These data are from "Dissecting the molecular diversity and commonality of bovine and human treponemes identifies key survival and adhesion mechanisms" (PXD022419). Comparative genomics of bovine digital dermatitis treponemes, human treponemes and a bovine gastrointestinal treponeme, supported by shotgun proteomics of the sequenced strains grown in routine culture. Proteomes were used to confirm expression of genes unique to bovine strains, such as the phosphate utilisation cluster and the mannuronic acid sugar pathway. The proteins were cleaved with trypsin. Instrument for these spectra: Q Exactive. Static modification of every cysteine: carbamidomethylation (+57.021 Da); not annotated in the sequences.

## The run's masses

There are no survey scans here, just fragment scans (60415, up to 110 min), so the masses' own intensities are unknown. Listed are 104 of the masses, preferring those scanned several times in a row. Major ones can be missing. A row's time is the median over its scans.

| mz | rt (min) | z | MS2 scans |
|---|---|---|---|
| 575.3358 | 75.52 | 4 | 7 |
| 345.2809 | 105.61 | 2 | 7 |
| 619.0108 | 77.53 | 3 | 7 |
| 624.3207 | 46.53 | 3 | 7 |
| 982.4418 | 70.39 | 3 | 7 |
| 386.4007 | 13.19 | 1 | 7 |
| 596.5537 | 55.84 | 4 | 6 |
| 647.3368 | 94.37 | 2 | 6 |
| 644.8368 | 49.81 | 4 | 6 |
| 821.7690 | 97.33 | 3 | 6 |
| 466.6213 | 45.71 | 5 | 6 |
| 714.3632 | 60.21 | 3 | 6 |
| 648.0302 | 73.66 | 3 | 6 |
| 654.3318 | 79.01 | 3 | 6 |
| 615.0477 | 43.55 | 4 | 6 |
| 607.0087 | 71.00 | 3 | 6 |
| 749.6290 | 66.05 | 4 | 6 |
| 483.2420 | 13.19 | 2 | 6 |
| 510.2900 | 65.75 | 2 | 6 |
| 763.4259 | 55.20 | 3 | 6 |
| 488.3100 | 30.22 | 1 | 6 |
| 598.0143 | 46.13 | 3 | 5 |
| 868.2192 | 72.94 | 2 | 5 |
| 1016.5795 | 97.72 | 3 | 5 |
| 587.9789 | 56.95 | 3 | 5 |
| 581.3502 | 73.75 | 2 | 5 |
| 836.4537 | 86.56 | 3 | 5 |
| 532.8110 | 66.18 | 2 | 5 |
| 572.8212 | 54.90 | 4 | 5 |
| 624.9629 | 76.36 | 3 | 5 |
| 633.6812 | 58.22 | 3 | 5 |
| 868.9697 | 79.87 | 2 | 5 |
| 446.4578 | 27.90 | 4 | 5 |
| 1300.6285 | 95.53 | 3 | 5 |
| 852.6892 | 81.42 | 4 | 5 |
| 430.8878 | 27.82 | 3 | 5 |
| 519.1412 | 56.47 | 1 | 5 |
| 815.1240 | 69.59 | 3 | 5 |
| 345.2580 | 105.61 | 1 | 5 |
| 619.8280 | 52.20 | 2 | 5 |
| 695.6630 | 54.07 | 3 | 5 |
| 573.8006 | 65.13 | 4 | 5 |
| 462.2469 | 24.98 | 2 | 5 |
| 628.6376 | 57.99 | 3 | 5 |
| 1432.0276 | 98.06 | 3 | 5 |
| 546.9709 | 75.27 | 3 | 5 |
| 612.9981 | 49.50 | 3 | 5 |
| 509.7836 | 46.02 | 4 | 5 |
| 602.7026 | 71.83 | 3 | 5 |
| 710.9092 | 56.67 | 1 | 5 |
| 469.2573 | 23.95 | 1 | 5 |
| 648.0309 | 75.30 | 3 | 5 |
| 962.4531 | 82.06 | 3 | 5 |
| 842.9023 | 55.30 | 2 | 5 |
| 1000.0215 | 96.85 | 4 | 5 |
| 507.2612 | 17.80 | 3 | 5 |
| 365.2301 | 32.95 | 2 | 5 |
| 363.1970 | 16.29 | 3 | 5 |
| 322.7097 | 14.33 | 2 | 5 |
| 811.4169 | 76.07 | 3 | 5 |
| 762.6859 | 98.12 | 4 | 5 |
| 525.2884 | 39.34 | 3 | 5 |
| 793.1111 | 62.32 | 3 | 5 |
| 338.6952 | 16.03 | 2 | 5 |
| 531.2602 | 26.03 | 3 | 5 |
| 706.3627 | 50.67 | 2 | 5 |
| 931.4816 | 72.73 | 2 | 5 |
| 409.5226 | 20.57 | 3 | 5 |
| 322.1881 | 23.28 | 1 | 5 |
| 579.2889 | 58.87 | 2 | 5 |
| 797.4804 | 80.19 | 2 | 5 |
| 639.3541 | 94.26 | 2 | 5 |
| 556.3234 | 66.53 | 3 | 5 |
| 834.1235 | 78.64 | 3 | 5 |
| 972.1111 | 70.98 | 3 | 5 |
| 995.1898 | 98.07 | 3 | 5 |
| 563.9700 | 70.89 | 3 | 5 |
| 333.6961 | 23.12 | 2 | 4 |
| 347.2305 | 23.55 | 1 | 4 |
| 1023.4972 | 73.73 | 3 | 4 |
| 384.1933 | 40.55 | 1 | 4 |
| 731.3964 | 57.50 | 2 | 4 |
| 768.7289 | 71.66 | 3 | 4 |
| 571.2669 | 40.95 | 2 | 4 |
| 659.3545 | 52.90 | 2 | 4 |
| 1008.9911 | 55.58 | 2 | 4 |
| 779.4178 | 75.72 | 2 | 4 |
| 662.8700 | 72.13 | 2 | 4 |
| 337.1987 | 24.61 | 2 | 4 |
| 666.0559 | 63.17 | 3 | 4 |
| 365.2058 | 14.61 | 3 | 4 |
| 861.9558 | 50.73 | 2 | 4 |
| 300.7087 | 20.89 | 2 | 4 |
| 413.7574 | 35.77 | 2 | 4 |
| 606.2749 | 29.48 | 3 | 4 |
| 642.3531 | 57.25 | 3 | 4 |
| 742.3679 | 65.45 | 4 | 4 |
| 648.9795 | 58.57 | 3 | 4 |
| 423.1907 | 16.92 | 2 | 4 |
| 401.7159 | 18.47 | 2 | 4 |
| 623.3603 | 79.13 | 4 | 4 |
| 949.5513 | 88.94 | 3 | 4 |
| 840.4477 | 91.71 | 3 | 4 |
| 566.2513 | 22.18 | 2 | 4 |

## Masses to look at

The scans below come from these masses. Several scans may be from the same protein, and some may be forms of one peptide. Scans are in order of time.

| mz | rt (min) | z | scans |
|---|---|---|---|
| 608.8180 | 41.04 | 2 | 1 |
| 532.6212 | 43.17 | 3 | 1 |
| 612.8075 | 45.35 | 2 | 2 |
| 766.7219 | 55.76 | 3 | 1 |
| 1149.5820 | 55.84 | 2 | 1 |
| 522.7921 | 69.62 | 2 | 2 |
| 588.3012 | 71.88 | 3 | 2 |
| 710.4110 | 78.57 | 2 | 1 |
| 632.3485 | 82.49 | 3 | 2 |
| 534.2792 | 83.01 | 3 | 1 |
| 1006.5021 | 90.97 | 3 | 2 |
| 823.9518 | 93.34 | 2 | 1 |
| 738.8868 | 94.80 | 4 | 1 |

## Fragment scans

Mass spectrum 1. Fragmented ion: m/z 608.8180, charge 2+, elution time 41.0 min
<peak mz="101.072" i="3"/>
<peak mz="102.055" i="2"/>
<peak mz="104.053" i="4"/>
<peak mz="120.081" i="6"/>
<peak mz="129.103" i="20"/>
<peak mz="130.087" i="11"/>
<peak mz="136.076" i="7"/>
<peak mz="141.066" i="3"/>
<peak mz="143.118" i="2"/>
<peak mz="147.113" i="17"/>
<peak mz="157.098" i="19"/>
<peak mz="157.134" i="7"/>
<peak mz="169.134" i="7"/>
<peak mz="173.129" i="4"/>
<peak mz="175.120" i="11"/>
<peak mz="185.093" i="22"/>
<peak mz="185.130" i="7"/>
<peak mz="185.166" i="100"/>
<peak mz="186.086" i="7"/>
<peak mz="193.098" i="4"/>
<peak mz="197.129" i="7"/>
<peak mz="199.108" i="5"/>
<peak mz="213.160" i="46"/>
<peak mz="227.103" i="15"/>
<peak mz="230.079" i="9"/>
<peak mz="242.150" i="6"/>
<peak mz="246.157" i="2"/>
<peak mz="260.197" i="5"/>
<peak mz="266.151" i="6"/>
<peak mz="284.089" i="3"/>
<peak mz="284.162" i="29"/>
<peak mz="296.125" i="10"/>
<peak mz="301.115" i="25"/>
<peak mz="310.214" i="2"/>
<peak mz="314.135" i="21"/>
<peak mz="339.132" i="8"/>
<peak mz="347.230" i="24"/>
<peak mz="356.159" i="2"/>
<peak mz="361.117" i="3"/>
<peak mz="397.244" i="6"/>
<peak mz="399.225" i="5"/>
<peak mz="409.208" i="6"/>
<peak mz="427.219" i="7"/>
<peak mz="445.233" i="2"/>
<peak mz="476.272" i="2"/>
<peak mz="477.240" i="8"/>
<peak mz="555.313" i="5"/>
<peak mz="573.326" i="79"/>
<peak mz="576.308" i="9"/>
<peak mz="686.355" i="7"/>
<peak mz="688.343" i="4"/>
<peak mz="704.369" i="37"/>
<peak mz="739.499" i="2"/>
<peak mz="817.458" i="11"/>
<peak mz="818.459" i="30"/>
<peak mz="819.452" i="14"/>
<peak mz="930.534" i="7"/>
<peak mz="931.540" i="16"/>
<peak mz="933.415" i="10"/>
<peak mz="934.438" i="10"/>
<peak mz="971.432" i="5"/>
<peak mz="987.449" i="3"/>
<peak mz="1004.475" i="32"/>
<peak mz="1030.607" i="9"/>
Fragment annotation: 147.113 = y1 +K | 260.197 = y2 +L | 347.230 = y3 +S | 476.272 = y4 +E | 573.326 = y5 +P | 704.369 = y6 +M | 1004.475 = y9 +AND | 213.160 = b2 +VL | 129.103 = y1-H2O | 130.087 = y1-NH3 | 555.313 = y5-H2O | 686.355 = y6-H2O | 987.449 = y9-NH3 | 185.166 = a2 | 157.134 = int(LA-CO) | 185.130 = int(LA) | 186.086 = int(AN) | 199.108 = int(PE-CO) | 227.103 = int(PE) | 230.079 = int(ND) | 296.125 = int(PES-H2O) | 301.115 = int(AND) | 314.135 = int(PES) | 361.117 = int(NDM) | 427.219 = int(PESL) | 102.055 = imm(E) | 104.053 = imm(M)
Possible sequences:
1) VLANDMPESLK [99%]
Probably co-isolated: SPVILQVSSGAR/2 at m/z 607.35, with 175.120 = y1 | 185.093 = b2 | 246.157 = y2 | 284.162 = b3 | 397.244 = b4 | 477.240 = y5 | 576.308 = y6 | 817.458 = y8 | 930.534 = y9

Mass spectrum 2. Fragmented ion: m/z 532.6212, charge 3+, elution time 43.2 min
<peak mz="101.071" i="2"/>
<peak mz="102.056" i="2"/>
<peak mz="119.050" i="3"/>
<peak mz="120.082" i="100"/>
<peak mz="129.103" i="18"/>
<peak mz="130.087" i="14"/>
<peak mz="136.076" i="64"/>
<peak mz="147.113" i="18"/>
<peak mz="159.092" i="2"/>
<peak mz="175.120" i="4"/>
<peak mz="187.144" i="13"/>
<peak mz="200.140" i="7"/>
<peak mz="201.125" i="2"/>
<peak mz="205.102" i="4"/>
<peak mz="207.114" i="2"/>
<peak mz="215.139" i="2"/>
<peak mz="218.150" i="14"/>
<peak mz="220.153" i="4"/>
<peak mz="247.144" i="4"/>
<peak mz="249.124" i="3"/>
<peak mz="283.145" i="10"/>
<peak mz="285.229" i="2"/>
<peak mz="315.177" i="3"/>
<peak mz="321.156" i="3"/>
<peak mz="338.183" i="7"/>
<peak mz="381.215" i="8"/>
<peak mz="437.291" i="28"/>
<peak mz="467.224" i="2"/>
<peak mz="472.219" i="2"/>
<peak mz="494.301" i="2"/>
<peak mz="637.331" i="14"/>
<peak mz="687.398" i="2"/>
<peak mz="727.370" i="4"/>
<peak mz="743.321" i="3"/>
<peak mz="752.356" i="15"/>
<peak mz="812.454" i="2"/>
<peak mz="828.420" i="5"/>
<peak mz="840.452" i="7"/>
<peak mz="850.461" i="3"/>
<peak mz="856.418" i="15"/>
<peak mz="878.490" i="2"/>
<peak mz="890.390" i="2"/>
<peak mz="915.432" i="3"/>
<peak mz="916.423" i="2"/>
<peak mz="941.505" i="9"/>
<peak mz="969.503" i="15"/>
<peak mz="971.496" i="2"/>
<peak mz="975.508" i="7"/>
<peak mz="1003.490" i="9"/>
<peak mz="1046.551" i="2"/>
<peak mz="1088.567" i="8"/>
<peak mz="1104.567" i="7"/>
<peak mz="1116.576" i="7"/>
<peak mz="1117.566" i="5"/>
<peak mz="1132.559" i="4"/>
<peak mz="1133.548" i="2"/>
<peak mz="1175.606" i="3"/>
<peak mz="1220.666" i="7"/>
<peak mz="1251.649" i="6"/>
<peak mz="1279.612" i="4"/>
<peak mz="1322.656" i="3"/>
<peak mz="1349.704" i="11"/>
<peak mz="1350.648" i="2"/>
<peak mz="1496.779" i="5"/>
Fragment annotation: 147.113 = y1 +K | 218.150 = y2 +A | 381.215 = y3 +Y | 494.301 = y4 +L | 1220.666 = y11 | 1349.704 = y12 +E | 1496.779 = y13 +F | 247.144 = b2 +VF | 129.103 = y1-H2O | 130.087 = y1-NH3 | 200.140 = y2-H2O | 201.125 = y2-NH3 | 472.219 = int(EGER) | 102.056 = imm(E) | 120.082 = imm(F) | 136.076 = imm(Y)
Possible sequences:
1) VFEGERPSSLLYAK [99%]

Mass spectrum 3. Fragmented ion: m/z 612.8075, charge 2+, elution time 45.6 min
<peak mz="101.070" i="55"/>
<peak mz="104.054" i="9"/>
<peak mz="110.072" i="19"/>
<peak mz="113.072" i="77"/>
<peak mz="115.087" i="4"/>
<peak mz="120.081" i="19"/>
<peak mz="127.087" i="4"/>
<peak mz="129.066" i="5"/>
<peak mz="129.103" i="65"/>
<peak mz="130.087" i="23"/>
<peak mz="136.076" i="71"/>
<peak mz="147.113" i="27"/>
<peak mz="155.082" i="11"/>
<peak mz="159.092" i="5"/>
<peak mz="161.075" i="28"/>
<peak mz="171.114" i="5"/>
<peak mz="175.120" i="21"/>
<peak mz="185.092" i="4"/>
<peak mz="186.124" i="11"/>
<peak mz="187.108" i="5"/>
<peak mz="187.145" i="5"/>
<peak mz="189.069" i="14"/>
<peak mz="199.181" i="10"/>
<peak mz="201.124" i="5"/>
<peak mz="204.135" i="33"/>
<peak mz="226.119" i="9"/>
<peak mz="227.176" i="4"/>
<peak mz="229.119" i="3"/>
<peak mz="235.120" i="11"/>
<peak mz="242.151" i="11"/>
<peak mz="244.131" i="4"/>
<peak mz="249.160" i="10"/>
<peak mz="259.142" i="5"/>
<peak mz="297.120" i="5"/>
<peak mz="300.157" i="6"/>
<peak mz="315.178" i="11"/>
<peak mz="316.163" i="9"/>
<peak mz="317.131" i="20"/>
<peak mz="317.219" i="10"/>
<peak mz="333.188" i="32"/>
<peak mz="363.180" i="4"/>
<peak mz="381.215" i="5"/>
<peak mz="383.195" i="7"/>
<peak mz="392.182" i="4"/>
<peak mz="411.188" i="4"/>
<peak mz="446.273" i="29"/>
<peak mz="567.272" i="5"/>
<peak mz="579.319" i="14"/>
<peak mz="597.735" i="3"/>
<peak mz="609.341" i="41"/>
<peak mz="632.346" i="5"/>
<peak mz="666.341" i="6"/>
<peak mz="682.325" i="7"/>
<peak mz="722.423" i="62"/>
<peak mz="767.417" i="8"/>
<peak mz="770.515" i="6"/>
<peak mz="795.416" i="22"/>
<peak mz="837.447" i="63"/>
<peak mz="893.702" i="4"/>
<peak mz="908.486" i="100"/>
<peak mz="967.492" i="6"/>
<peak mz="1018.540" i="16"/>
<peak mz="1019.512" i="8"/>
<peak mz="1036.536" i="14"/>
Fragment annotation: 175.120 = y1 +R | 333.188 = y3 +GT | 446.273 = y4 +I | 609.341 = y5 +Y | 722.423 = y6 +L | 837.447 = y7 +D | 908.486 = y8 +A | 1036.536 = y9 +Q | 189.069 = b2 +GM | 317.131 = b3 +Q | 259.142 = y2-NH3 | 315.178 = y3-H2O | 316.163 = y3-NH3 | 1018.540 = y9-H2O | 1019.512 = y9-NH3 | 161.075 = a2 | 171.114 = int(IG) | 201.124 = int(DL-CO) | 229.119 = int(DL) | 300.157 = int(ADL) | 392.182 = int(DLY) | 101.070 = imm(Q) | 104.054 = imm(M) | 136.076 = imm(Y)
Possible sequences:
1) GMQADLYIGTR [99%]

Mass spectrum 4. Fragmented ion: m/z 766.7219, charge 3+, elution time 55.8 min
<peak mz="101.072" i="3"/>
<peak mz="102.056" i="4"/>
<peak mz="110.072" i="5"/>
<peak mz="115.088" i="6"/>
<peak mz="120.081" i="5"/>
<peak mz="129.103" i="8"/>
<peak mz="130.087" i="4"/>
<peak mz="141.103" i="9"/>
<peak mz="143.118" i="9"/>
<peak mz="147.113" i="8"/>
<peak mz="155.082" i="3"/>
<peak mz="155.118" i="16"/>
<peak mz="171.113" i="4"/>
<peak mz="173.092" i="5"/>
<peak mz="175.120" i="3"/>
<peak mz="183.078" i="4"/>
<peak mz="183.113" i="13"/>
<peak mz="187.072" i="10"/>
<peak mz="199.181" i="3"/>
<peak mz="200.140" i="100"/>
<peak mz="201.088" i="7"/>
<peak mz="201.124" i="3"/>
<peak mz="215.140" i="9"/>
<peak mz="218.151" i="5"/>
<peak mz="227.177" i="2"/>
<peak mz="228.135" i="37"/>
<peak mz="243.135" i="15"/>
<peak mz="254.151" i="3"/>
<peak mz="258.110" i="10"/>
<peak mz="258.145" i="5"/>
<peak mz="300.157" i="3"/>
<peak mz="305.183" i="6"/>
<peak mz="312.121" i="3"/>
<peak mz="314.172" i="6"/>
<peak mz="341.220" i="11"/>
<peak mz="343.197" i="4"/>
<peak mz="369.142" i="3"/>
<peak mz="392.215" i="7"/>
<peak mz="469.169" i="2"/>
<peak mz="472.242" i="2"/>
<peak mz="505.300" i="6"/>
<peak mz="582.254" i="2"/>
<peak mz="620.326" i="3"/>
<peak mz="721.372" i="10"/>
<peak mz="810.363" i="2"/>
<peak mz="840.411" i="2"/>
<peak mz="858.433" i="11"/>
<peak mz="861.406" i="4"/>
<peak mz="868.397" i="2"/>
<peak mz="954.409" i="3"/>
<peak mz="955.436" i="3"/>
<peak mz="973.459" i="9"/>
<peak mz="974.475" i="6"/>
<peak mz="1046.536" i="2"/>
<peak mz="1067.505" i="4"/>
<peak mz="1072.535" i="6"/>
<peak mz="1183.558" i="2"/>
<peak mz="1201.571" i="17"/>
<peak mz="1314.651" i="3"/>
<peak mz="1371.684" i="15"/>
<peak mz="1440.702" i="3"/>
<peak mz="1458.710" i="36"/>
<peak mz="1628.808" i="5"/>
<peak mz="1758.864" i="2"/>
Fragment annotation: 147.113 = y1 +K | 218.151 = y2 +A | 305.183 = y3 +S | 392.215 = y4 +S | 505.300 = y5 +L | 620.326 = y6 +D | 721.372 = y7 +T | 858.433 = y8 +H | 973.459 = y9 +D | 1072.535 = y10 +V | 1201.571 = y11 +E | 1314.651 = y12 +I | 1371.684 = y13 +G | 1458.710 = y14 +S | 1628.808 = y16 +GI | 228.135 = b2 +NI | 341.220 = b3 +L | 129.103 = y1-H2O | 130.087 = y1-NH3 | 201.124 = y2-NH3 | 1183.558 = y11-H2O | 200.140 = a2 | 143.118 = int(GI-CO) | 171.113 = int(GI) | 173.092 = int(EA-CO) | 183.078 = int(EA-H2O) | 187.072 = int(EG) | 199.181 = int(IL-CO) | 201.088 = int(EA) | 215.140 = int(LE-CO) | 227.177 = int(IL) | 243.135 = int(LE) | 258.110 = int(AEG) | 258.145 = int(GIS) | 300.157 = int(EGI) | 314.172 = int(LEA) | 469.169 = int(DHTD) | 102.056 = imm(E) | 110.072 = imm(H)
Possible sequences:
1) NILEAEGISGIEVDHTDLSSAK [99%]

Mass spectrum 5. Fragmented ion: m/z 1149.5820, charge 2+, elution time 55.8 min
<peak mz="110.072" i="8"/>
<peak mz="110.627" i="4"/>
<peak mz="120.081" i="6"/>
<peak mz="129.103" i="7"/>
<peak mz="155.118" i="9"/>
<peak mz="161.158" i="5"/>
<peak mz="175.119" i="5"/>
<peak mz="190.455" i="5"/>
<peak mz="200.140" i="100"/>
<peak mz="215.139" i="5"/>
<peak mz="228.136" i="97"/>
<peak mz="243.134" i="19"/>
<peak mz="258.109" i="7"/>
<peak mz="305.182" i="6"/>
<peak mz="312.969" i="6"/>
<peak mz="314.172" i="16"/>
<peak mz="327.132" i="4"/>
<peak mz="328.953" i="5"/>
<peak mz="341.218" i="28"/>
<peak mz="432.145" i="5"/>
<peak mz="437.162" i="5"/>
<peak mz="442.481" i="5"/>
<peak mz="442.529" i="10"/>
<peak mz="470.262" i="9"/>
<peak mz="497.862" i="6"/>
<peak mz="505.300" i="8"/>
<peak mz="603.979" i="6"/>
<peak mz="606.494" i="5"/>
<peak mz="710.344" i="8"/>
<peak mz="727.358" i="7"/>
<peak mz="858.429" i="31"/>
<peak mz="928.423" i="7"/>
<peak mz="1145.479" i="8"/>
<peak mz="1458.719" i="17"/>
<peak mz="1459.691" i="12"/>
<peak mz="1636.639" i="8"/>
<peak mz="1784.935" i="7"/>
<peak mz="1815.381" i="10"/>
Same neutral mass as scan 4, in a different charge state and at about the same time. Recurring here: that scan's b2, b3, y3, y5, y8 and y14.
Fragment annotation: 305.182 = y3 +SAK | 505.300 = y5 +LS | 858.429 = y8 +HTD | 1458.719 = y14 | 228.136 = b2 +NI | 341.218 = b3 +L | 470.262 = b4 +E | 727.358 = b7 +AEG | 129.103 = y1-H2O | 710.344 = b7-NH3 | 200.140 = a2 | 215.139 = int(LE-CO) | 243.134 = int(LE) | 258.109 = int(AEG) | 314.172 = int(LEA) | 110.072 = imm(H)
Possible sequences:
1) NILEAEGISGIEVDHTDLSSAK [90%]

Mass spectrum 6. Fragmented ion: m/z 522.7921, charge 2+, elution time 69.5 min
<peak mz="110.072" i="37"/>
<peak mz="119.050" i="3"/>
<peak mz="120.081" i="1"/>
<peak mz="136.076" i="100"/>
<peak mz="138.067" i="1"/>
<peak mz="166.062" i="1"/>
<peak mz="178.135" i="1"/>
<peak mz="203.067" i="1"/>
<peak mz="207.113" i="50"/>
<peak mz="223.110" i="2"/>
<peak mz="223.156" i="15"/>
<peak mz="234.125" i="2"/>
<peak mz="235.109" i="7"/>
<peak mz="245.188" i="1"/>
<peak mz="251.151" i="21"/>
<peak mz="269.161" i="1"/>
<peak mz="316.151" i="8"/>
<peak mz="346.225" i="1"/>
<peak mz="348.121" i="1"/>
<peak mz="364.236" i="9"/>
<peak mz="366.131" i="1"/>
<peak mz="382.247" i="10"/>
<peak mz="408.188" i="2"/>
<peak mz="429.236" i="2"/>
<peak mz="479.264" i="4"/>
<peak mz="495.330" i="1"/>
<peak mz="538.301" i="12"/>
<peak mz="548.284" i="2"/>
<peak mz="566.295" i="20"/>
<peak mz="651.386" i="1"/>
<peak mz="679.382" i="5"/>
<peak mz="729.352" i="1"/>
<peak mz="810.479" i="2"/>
Fragment annotation: 245.188 = y2 +IL | 382.247 = y3 +H | 495.330 = y4 +L | 810.479 = y7 +SDL | 235.109 = b2 +AY | 364.236 = y3-H2O | 207.113 = a2 | 203.067 = int(SD) | 223.156 = int(LH-CO) | 251.151 = int(LH) | 316.151 = int(SDL) | 348.121 = int(YSD-H2O) | 366.131 = int(YSD) | 429.236 = int(SDLL) | 479.264 = int(DLLH) | 110.072 = imm(H) | 136.076 = imm(Y)
Possible sequences:
1) AYSDLLHIL [99%]

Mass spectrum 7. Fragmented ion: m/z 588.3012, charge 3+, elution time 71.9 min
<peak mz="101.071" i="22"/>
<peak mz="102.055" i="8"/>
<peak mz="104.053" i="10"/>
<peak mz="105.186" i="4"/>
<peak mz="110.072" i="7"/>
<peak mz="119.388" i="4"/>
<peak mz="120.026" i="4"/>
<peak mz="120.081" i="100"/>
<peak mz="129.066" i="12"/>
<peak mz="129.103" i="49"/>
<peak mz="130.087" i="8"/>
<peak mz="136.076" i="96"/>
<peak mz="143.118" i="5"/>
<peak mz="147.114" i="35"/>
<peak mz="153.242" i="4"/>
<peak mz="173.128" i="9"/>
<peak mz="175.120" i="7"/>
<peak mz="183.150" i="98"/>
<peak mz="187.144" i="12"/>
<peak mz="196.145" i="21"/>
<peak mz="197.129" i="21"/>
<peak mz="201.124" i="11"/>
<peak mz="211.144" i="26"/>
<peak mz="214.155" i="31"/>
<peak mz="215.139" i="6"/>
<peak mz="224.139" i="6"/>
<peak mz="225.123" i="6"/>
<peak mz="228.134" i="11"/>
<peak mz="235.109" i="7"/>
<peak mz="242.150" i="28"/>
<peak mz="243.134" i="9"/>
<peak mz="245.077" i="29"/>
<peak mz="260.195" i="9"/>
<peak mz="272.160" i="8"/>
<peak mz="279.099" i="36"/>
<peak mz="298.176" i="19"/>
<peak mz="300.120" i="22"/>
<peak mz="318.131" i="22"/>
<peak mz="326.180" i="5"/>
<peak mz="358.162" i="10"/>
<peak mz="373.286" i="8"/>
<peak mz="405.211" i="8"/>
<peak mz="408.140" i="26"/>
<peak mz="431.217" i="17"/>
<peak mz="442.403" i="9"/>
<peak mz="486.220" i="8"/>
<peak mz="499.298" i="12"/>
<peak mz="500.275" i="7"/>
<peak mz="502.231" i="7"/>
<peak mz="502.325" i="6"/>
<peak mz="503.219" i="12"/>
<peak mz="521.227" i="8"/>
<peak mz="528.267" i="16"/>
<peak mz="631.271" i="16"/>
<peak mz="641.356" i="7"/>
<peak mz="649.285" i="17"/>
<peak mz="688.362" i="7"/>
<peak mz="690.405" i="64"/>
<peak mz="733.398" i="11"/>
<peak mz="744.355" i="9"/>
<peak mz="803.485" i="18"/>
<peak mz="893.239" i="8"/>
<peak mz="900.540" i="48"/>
Fragment annotation: no ion series assigned
Possible sequences: unknown

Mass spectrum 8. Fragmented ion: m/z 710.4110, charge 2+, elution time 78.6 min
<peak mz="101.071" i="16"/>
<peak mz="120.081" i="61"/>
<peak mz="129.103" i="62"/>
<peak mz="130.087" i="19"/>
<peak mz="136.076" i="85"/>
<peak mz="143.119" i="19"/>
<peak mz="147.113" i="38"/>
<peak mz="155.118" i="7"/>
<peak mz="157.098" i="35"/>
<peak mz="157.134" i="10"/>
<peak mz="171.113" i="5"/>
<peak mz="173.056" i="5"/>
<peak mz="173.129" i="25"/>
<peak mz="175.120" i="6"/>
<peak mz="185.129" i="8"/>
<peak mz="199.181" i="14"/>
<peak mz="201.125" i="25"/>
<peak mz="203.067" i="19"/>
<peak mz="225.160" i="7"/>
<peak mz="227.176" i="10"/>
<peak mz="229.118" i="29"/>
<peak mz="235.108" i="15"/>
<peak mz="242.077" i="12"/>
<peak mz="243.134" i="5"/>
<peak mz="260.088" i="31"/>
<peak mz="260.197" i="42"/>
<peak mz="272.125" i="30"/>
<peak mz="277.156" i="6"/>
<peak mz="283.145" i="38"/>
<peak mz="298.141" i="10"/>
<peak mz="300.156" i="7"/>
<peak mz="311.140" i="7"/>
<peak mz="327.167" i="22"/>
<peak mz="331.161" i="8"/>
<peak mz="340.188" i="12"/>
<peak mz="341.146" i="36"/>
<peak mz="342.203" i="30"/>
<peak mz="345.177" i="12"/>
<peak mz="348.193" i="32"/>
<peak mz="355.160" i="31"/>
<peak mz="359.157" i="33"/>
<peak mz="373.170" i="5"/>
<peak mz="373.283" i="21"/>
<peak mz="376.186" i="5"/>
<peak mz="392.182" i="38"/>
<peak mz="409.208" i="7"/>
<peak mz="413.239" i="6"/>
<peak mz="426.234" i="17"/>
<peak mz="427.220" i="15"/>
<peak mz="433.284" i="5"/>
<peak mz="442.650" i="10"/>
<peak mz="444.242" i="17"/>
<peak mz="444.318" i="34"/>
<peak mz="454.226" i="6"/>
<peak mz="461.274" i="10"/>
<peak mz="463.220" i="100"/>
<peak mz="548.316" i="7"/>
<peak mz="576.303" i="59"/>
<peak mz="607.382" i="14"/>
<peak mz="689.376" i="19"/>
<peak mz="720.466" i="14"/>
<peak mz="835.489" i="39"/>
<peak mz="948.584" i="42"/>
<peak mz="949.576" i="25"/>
Fragment annotation: 147.113 = y1 +K | 260.197 = y2 +L | 373.283 = y3 +I | 444.318 = y4 +A | 607.382 = y5 +Y | 720.466 = y6 +I | 835.489 = y7 +D | 948.584 = y8 +L | 157.098 = b2 +VG | 272.125 = b3 +D | 359.157 = b4 +S | 130.087 = y1-NH3 | 341.146 = b4-H2O | 454.226 = b5-H2O | 129.103 = a2 | 331.161 = a4 | 242.077 = int(GDS-H2O) | 260.088 = int(GDS) | 342.203 = int(ILD) | 348.193 = int(IYA) | 373.170 = int(GDSI) | 392.182 = int(DIY) | 461.274 = int(IYAI) | 463.220 = int(DIYA) | 136.076 = imm(Y)
Possible sequences:
1) VGDSILDIYAILK [99%]

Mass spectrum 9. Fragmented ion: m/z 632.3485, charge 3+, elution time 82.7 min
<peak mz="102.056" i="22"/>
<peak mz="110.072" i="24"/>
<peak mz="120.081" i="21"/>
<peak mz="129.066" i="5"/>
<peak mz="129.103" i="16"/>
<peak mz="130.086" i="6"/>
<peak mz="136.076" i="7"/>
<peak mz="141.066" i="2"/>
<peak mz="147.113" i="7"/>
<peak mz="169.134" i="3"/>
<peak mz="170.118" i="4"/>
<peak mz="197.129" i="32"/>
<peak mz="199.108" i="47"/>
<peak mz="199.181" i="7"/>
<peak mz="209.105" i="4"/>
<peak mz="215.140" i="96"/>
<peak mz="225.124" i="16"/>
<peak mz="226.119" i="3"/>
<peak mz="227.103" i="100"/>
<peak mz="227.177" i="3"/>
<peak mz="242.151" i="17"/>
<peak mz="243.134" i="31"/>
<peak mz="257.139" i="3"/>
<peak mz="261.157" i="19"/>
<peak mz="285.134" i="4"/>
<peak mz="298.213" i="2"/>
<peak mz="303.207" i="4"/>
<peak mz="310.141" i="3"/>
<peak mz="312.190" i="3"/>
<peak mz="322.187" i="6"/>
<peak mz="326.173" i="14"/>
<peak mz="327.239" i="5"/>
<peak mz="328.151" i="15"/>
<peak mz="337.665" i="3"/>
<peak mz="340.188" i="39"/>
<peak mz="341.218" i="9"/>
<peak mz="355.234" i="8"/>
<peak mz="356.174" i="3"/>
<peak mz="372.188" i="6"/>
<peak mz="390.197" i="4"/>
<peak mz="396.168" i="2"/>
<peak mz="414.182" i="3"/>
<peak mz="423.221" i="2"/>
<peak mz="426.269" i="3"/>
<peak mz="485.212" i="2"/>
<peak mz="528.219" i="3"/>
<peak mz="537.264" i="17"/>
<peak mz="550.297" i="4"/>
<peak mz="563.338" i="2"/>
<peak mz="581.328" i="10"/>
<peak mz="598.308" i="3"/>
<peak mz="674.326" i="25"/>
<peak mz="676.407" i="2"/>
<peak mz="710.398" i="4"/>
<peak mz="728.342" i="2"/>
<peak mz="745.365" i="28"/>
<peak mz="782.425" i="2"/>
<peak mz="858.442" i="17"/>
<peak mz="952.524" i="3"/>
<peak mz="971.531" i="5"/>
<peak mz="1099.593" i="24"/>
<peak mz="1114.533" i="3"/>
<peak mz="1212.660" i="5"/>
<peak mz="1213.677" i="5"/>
Fragment annotation: 147.113 = y1 +K | 261.157 = y2 +N | 390.197 = y3 +E | 537.264 = y4 +F | 674.326 = y5 +H | 337.665 = y5++ | 745.365 = y6 +A | 858.442 = y7 +L | 971.531 = y8 +L | 1099.593 = y10 +GA | 550.297 = y10++ | 1212.660 = y11 +L | 243.134 = b2 +EL | 129.103 = y1-H2O | 130.086 = y1-NH3 | 372.188 = y3-H2O | 728.342 = y6-NH3 | 225.124 = b2-H2O | 326.173 = b3-H2O | 423.221 = b4-H2O | 102.056 = a1 | 215.140 = a2 | 129.066 = int(GA) | 199.108 = int(TP) | 199.181 = int(IL-CO) | 209.105 = int(AH) | 227.103 = int(PE) | 227.177 = int(IL) | 242.151 = int(LGA) | 257.139 = int(HF-CO) | 285.134 = int(HF) | 298.213 = int(ALL) | 310.141 = int(TPE-H2O) | 312.190 = int(LTP) | 322.187 = int(LAH) | 328.151 = int(TPE) | 340.188 = int(PEI) | 355.234 = int(ILGA) | 356.174 = int(AHF) | 485.212 = int(AHFE) | 528.219 = int(HFEN) | 581.328 = int(PEILGA) | 110.072 = imm(H) | 120.081 = imm(F)
Possible sequences:
1) ELTPEILGALLAHFENK [99%]

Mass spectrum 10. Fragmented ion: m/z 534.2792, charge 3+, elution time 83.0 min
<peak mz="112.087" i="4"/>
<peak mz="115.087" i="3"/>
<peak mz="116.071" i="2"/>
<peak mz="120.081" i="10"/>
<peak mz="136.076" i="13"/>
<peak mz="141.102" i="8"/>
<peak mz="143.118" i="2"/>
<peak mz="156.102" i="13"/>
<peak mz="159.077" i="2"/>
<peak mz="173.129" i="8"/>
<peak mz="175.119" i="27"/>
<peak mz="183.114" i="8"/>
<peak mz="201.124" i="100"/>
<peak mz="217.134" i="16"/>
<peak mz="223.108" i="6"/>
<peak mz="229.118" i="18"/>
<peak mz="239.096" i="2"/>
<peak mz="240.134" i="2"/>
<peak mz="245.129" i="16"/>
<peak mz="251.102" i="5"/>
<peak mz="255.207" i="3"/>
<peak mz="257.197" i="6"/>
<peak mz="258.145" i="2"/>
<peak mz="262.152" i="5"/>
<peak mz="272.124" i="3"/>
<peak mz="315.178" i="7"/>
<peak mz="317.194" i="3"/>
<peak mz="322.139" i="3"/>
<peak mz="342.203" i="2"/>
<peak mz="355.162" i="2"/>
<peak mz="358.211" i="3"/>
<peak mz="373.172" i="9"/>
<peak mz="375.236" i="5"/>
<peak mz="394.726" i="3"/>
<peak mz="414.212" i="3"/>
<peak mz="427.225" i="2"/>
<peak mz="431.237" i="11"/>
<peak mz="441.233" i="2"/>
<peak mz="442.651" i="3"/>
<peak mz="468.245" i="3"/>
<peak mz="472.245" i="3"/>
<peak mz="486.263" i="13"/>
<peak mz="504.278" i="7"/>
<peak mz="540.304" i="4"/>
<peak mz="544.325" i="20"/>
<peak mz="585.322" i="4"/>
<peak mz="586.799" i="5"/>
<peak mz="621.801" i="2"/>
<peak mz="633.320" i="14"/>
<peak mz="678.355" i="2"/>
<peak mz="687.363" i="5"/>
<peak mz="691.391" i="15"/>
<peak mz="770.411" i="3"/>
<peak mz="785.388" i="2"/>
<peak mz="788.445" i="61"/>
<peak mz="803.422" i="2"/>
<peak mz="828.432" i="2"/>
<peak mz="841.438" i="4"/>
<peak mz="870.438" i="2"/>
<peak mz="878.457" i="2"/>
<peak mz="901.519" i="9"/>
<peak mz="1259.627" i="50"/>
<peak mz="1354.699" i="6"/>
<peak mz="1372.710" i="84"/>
Fragment annotation: 175.119 = y1 +R | 201.124 = b2 +SL | 258.145 = b3 +G | 373.172 = b4 +D | 472.245 = b5 +V | 183.114 = b2-H2O | 240.134 = b3-H2O | 355.162 = b4-H2O | 173.129 = a2 | 272.124 = int(GDV) | 112.087 = imm(R-NH3)
Possible sequences:
1) SLGDVKPEQEETLR [35%]
Probably co-isolated: VTGVDLILPFLNAAR/3 at m/z 533.65, with 317.194 = y3 | 431.237 = y4 | 544.325 = y5 | 585.322 = b6 | 691.391 = y6 | 788.445 = y7

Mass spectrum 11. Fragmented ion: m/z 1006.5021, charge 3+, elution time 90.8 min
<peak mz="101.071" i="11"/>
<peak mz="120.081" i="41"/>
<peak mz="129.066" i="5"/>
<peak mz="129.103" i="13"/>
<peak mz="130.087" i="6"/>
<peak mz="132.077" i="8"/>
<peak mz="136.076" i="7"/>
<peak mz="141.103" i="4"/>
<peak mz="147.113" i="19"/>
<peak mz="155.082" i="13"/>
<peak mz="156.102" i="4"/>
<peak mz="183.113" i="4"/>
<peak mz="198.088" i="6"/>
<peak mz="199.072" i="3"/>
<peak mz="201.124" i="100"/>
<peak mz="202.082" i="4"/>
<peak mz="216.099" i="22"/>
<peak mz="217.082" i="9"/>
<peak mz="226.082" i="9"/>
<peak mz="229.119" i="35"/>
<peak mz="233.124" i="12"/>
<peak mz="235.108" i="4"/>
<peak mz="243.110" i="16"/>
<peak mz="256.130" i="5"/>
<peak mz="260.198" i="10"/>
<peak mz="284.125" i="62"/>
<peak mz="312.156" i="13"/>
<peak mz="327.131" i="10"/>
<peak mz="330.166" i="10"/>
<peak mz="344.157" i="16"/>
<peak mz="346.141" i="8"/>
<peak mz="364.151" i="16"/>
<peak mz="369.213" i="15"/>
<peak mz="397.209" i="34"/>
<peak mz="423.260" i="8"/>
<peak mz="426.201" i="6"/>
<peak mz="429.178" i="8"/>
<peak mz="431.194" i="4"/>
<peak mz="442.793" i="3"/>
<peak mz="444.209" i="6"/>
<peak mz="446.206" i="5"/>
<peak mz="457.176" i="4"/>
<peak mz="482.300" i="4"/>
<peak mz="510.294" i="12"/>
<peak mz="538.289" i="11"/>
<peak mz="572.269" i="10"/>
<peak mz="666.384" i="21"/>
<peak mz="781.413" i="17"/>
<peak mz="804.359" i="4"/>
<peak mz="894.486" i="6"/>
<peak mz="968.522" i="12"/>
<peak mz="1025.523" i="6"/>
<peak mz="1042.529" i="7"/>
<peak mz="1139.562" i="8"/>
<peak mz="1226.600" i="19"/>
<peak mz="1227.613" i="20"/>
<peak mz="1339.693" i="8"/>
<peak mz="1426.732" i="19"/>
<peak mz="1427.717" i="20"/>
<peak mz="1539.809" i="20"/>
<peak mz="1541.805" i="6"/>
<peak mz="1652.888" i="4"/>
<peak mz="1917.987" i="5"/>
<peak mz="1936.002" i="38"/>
Fragment annotation: 147.113 = y1 +K | 260.198 = y2 +I | 423.260 = y3 +Y | 538.289 = y4 +D | 666.384 = y5 +K | 781.413 = y6 +D | 894.486 = y7 +I | 1025.523 = y8 +M | 1139.562 = y9 +N | 1226.600 = y10 +S | 1339.693 = y11 +L | 1426.732 = y12 +S | 1539.809 = y13 +L | 1652.888 = y14 +I | 1936.002 = y17 +PGE | 968.522 = y17++ | 229.119 = b2 +DI | 330.166 = b3 +T | 444.209 = b4 +N | 572.269 = b5 +Q | 129.103 = y1-H2O | 130.087 = y1-NH3 | 1917.987 = y17-H2O | 312.156 = b3-H2O | 426.201 = b4-H2O | 201.124 = a2 | 155.082 = int(PG) | 198.088 = int(TN-H2O) | 199.072 = int(TD-H2O) | 202.082 = int(SN) | 216.099 = int(TN) | 217.082 = int(TD) | 243.110 = int(NQ) | 284.125 = int(PGE) | 344.157 = int(TNQ) | 346.141 = int(FTD-H2O) | 364.151 = int(FTD) | 397.209 = int(PGEI) | 431.194 = int(FPGE) | 446.206 = int(LSNM) | 510.294 = int(PGEIL) | 101.071 = imm(Q) | 120.081 = imm(F) | 136.076 = imm(Y) | 1227.613 = y10 isotope
Possible sequences:
1) DITNQFTDFPGEILSLSNMIDKDYIK [99%]

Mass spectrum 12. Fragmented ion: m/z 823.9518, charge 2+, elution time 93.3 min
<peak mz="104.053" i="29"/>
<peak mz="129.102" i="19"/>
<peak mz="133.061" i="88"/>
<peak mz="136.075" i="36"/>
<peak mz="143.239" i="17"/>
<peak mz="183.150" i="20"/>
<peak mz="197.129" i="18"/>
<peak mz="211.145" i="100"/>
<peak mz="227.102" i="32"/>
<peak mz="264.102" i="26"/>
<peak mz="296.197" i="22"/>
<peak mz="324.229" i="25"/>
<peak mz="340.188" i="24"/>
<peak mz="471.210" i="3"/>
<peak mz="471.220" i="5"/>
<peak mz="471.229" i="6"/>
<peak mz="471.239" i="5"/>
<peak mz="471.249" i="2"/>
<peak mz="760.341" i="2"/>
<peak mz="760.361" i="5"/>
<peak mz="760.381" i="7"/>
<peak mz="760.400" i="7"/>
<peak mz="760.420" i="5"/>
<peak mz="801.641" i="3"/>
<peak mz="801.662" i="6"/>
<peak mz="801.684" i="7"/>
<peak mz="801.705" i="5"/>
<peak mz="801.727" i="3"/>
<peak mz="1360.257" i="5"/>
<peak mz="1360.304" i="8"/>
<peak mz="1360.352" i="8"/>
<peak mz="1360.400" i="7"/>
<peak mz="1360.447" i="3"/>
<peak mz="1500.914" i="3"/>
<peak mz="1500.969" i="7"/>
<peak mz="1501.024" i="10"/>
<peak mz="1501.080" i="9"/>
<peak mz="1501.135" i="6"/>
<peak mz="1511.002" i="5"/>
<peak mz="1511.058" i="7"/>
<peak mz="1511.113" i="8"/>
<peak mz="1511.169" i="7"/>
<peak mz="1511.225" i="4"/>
Fragment annotation: no ion series assigned
Possible sequences: none found

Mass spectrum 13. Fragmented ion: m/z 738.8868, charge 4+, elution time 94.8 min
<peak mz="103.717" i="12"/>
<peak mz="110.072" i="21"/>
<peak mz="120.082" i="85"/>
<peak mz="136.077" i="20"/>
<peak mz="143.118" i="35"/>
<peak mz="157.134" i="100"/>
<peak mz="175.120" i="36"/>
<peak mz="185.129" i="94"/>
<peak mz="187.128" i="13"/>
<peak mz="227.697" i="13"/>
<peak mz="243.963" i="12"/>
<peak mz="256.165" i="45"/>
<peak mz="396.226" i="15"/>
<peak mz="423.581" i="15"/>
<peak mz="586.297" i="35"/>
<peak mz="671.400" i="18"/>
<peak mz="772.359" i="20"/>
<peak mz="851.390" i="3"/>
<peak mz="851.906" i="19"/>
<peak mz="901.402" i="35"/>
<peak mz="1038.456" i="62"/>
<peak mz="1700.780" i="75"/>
Fragment annotation: 175.120 = y1 +R | 586.297 = y4 +FTY | 772.359 = y6 +AD | 901.402 = y7 +E | 1038.456 = y8 +H | 1700.780 = y14 | 185.129 = b2 +AL | 256.165 = b3 +A | 157.134 = a2 | 110.072 = imm(H) | 120.082 = imm(F) | 136.077 = imm(Y)
Possible sequences:
1) ALAVSALAANIAVSSLDSFLHEADFTYR [90%]

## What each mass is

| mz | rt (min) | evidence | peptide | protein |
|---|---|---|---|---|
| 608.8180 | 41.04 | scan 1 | VLANDMPESLK | pgi |
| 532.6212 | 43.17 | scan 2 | VFEGERPSSLLYAK | pgi |
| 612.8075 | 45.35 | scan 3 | GMQADLYIGTR | PTS sugar transporter subunit IIB (A0A0B7GV45) |
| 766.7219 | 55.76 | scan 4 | NILEAEGISGIEVDHTDLSSAK | PTS sugar transporter subunit IIB (A0A0B7GV45) |
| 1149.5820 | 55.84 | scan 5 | NILEAEGISGIEVDHTDLSSAK | PTS sugar transporter subunit IIB (A0A0B7GV45) |
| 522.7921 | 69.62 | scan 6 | AYSDLLHIL | pgi |
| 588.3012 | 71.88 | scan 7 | not assigned | - |
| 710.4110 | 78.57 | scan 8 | VGDSILDIYAILK | Tetratricopeptide repeat protein (A0A0B7GT20) |
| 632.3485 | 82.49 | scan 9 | ELTPEILGALLAHFENK | pgi |
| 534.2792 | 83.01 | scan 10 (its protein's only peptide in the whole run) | SLGDVKPEQEETLR (only a guess) | lysS, if the peptide is right (rests on one peptide) |
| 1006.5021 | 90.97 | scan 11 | DITNQFTDFPGEILSLSNMIDKDYIK | PTS sugar transporter subunit IIB (A0A0B7GV45) |
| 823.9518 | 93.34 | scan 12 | not assigned | - |
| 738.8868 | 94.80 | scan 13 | ALAVSALAANIAVSSLDSFLHEADFTYR | Tetratricopeptide repeat protein (A0A0B7GT20) |

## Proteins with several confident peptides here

- Scans 1, 2, 6 and 9: 4 peptides of Glucose-6-phosphate isomerase (pgi, A0A0B7H033, Treponema phagedenis). These scans cover residues 448-478 and 506-525 of its 525 residues.
- Scans 3, 4, 5 and 11: 3 peptides of PTS sugar transporter subunit IIB (FUT82_14165, A0A0B7GV45, Treponema phagedenis). These scans cover residues 23-81 of its 94 residues.
- Scans 8 and 13: 2 peptides of Tetratricopeptide repeat protein (FUT82_10295, A0A0B7GT20, Treponema phagedenis). These scans cover residues 90-102 and 273-300 of its 374 residues.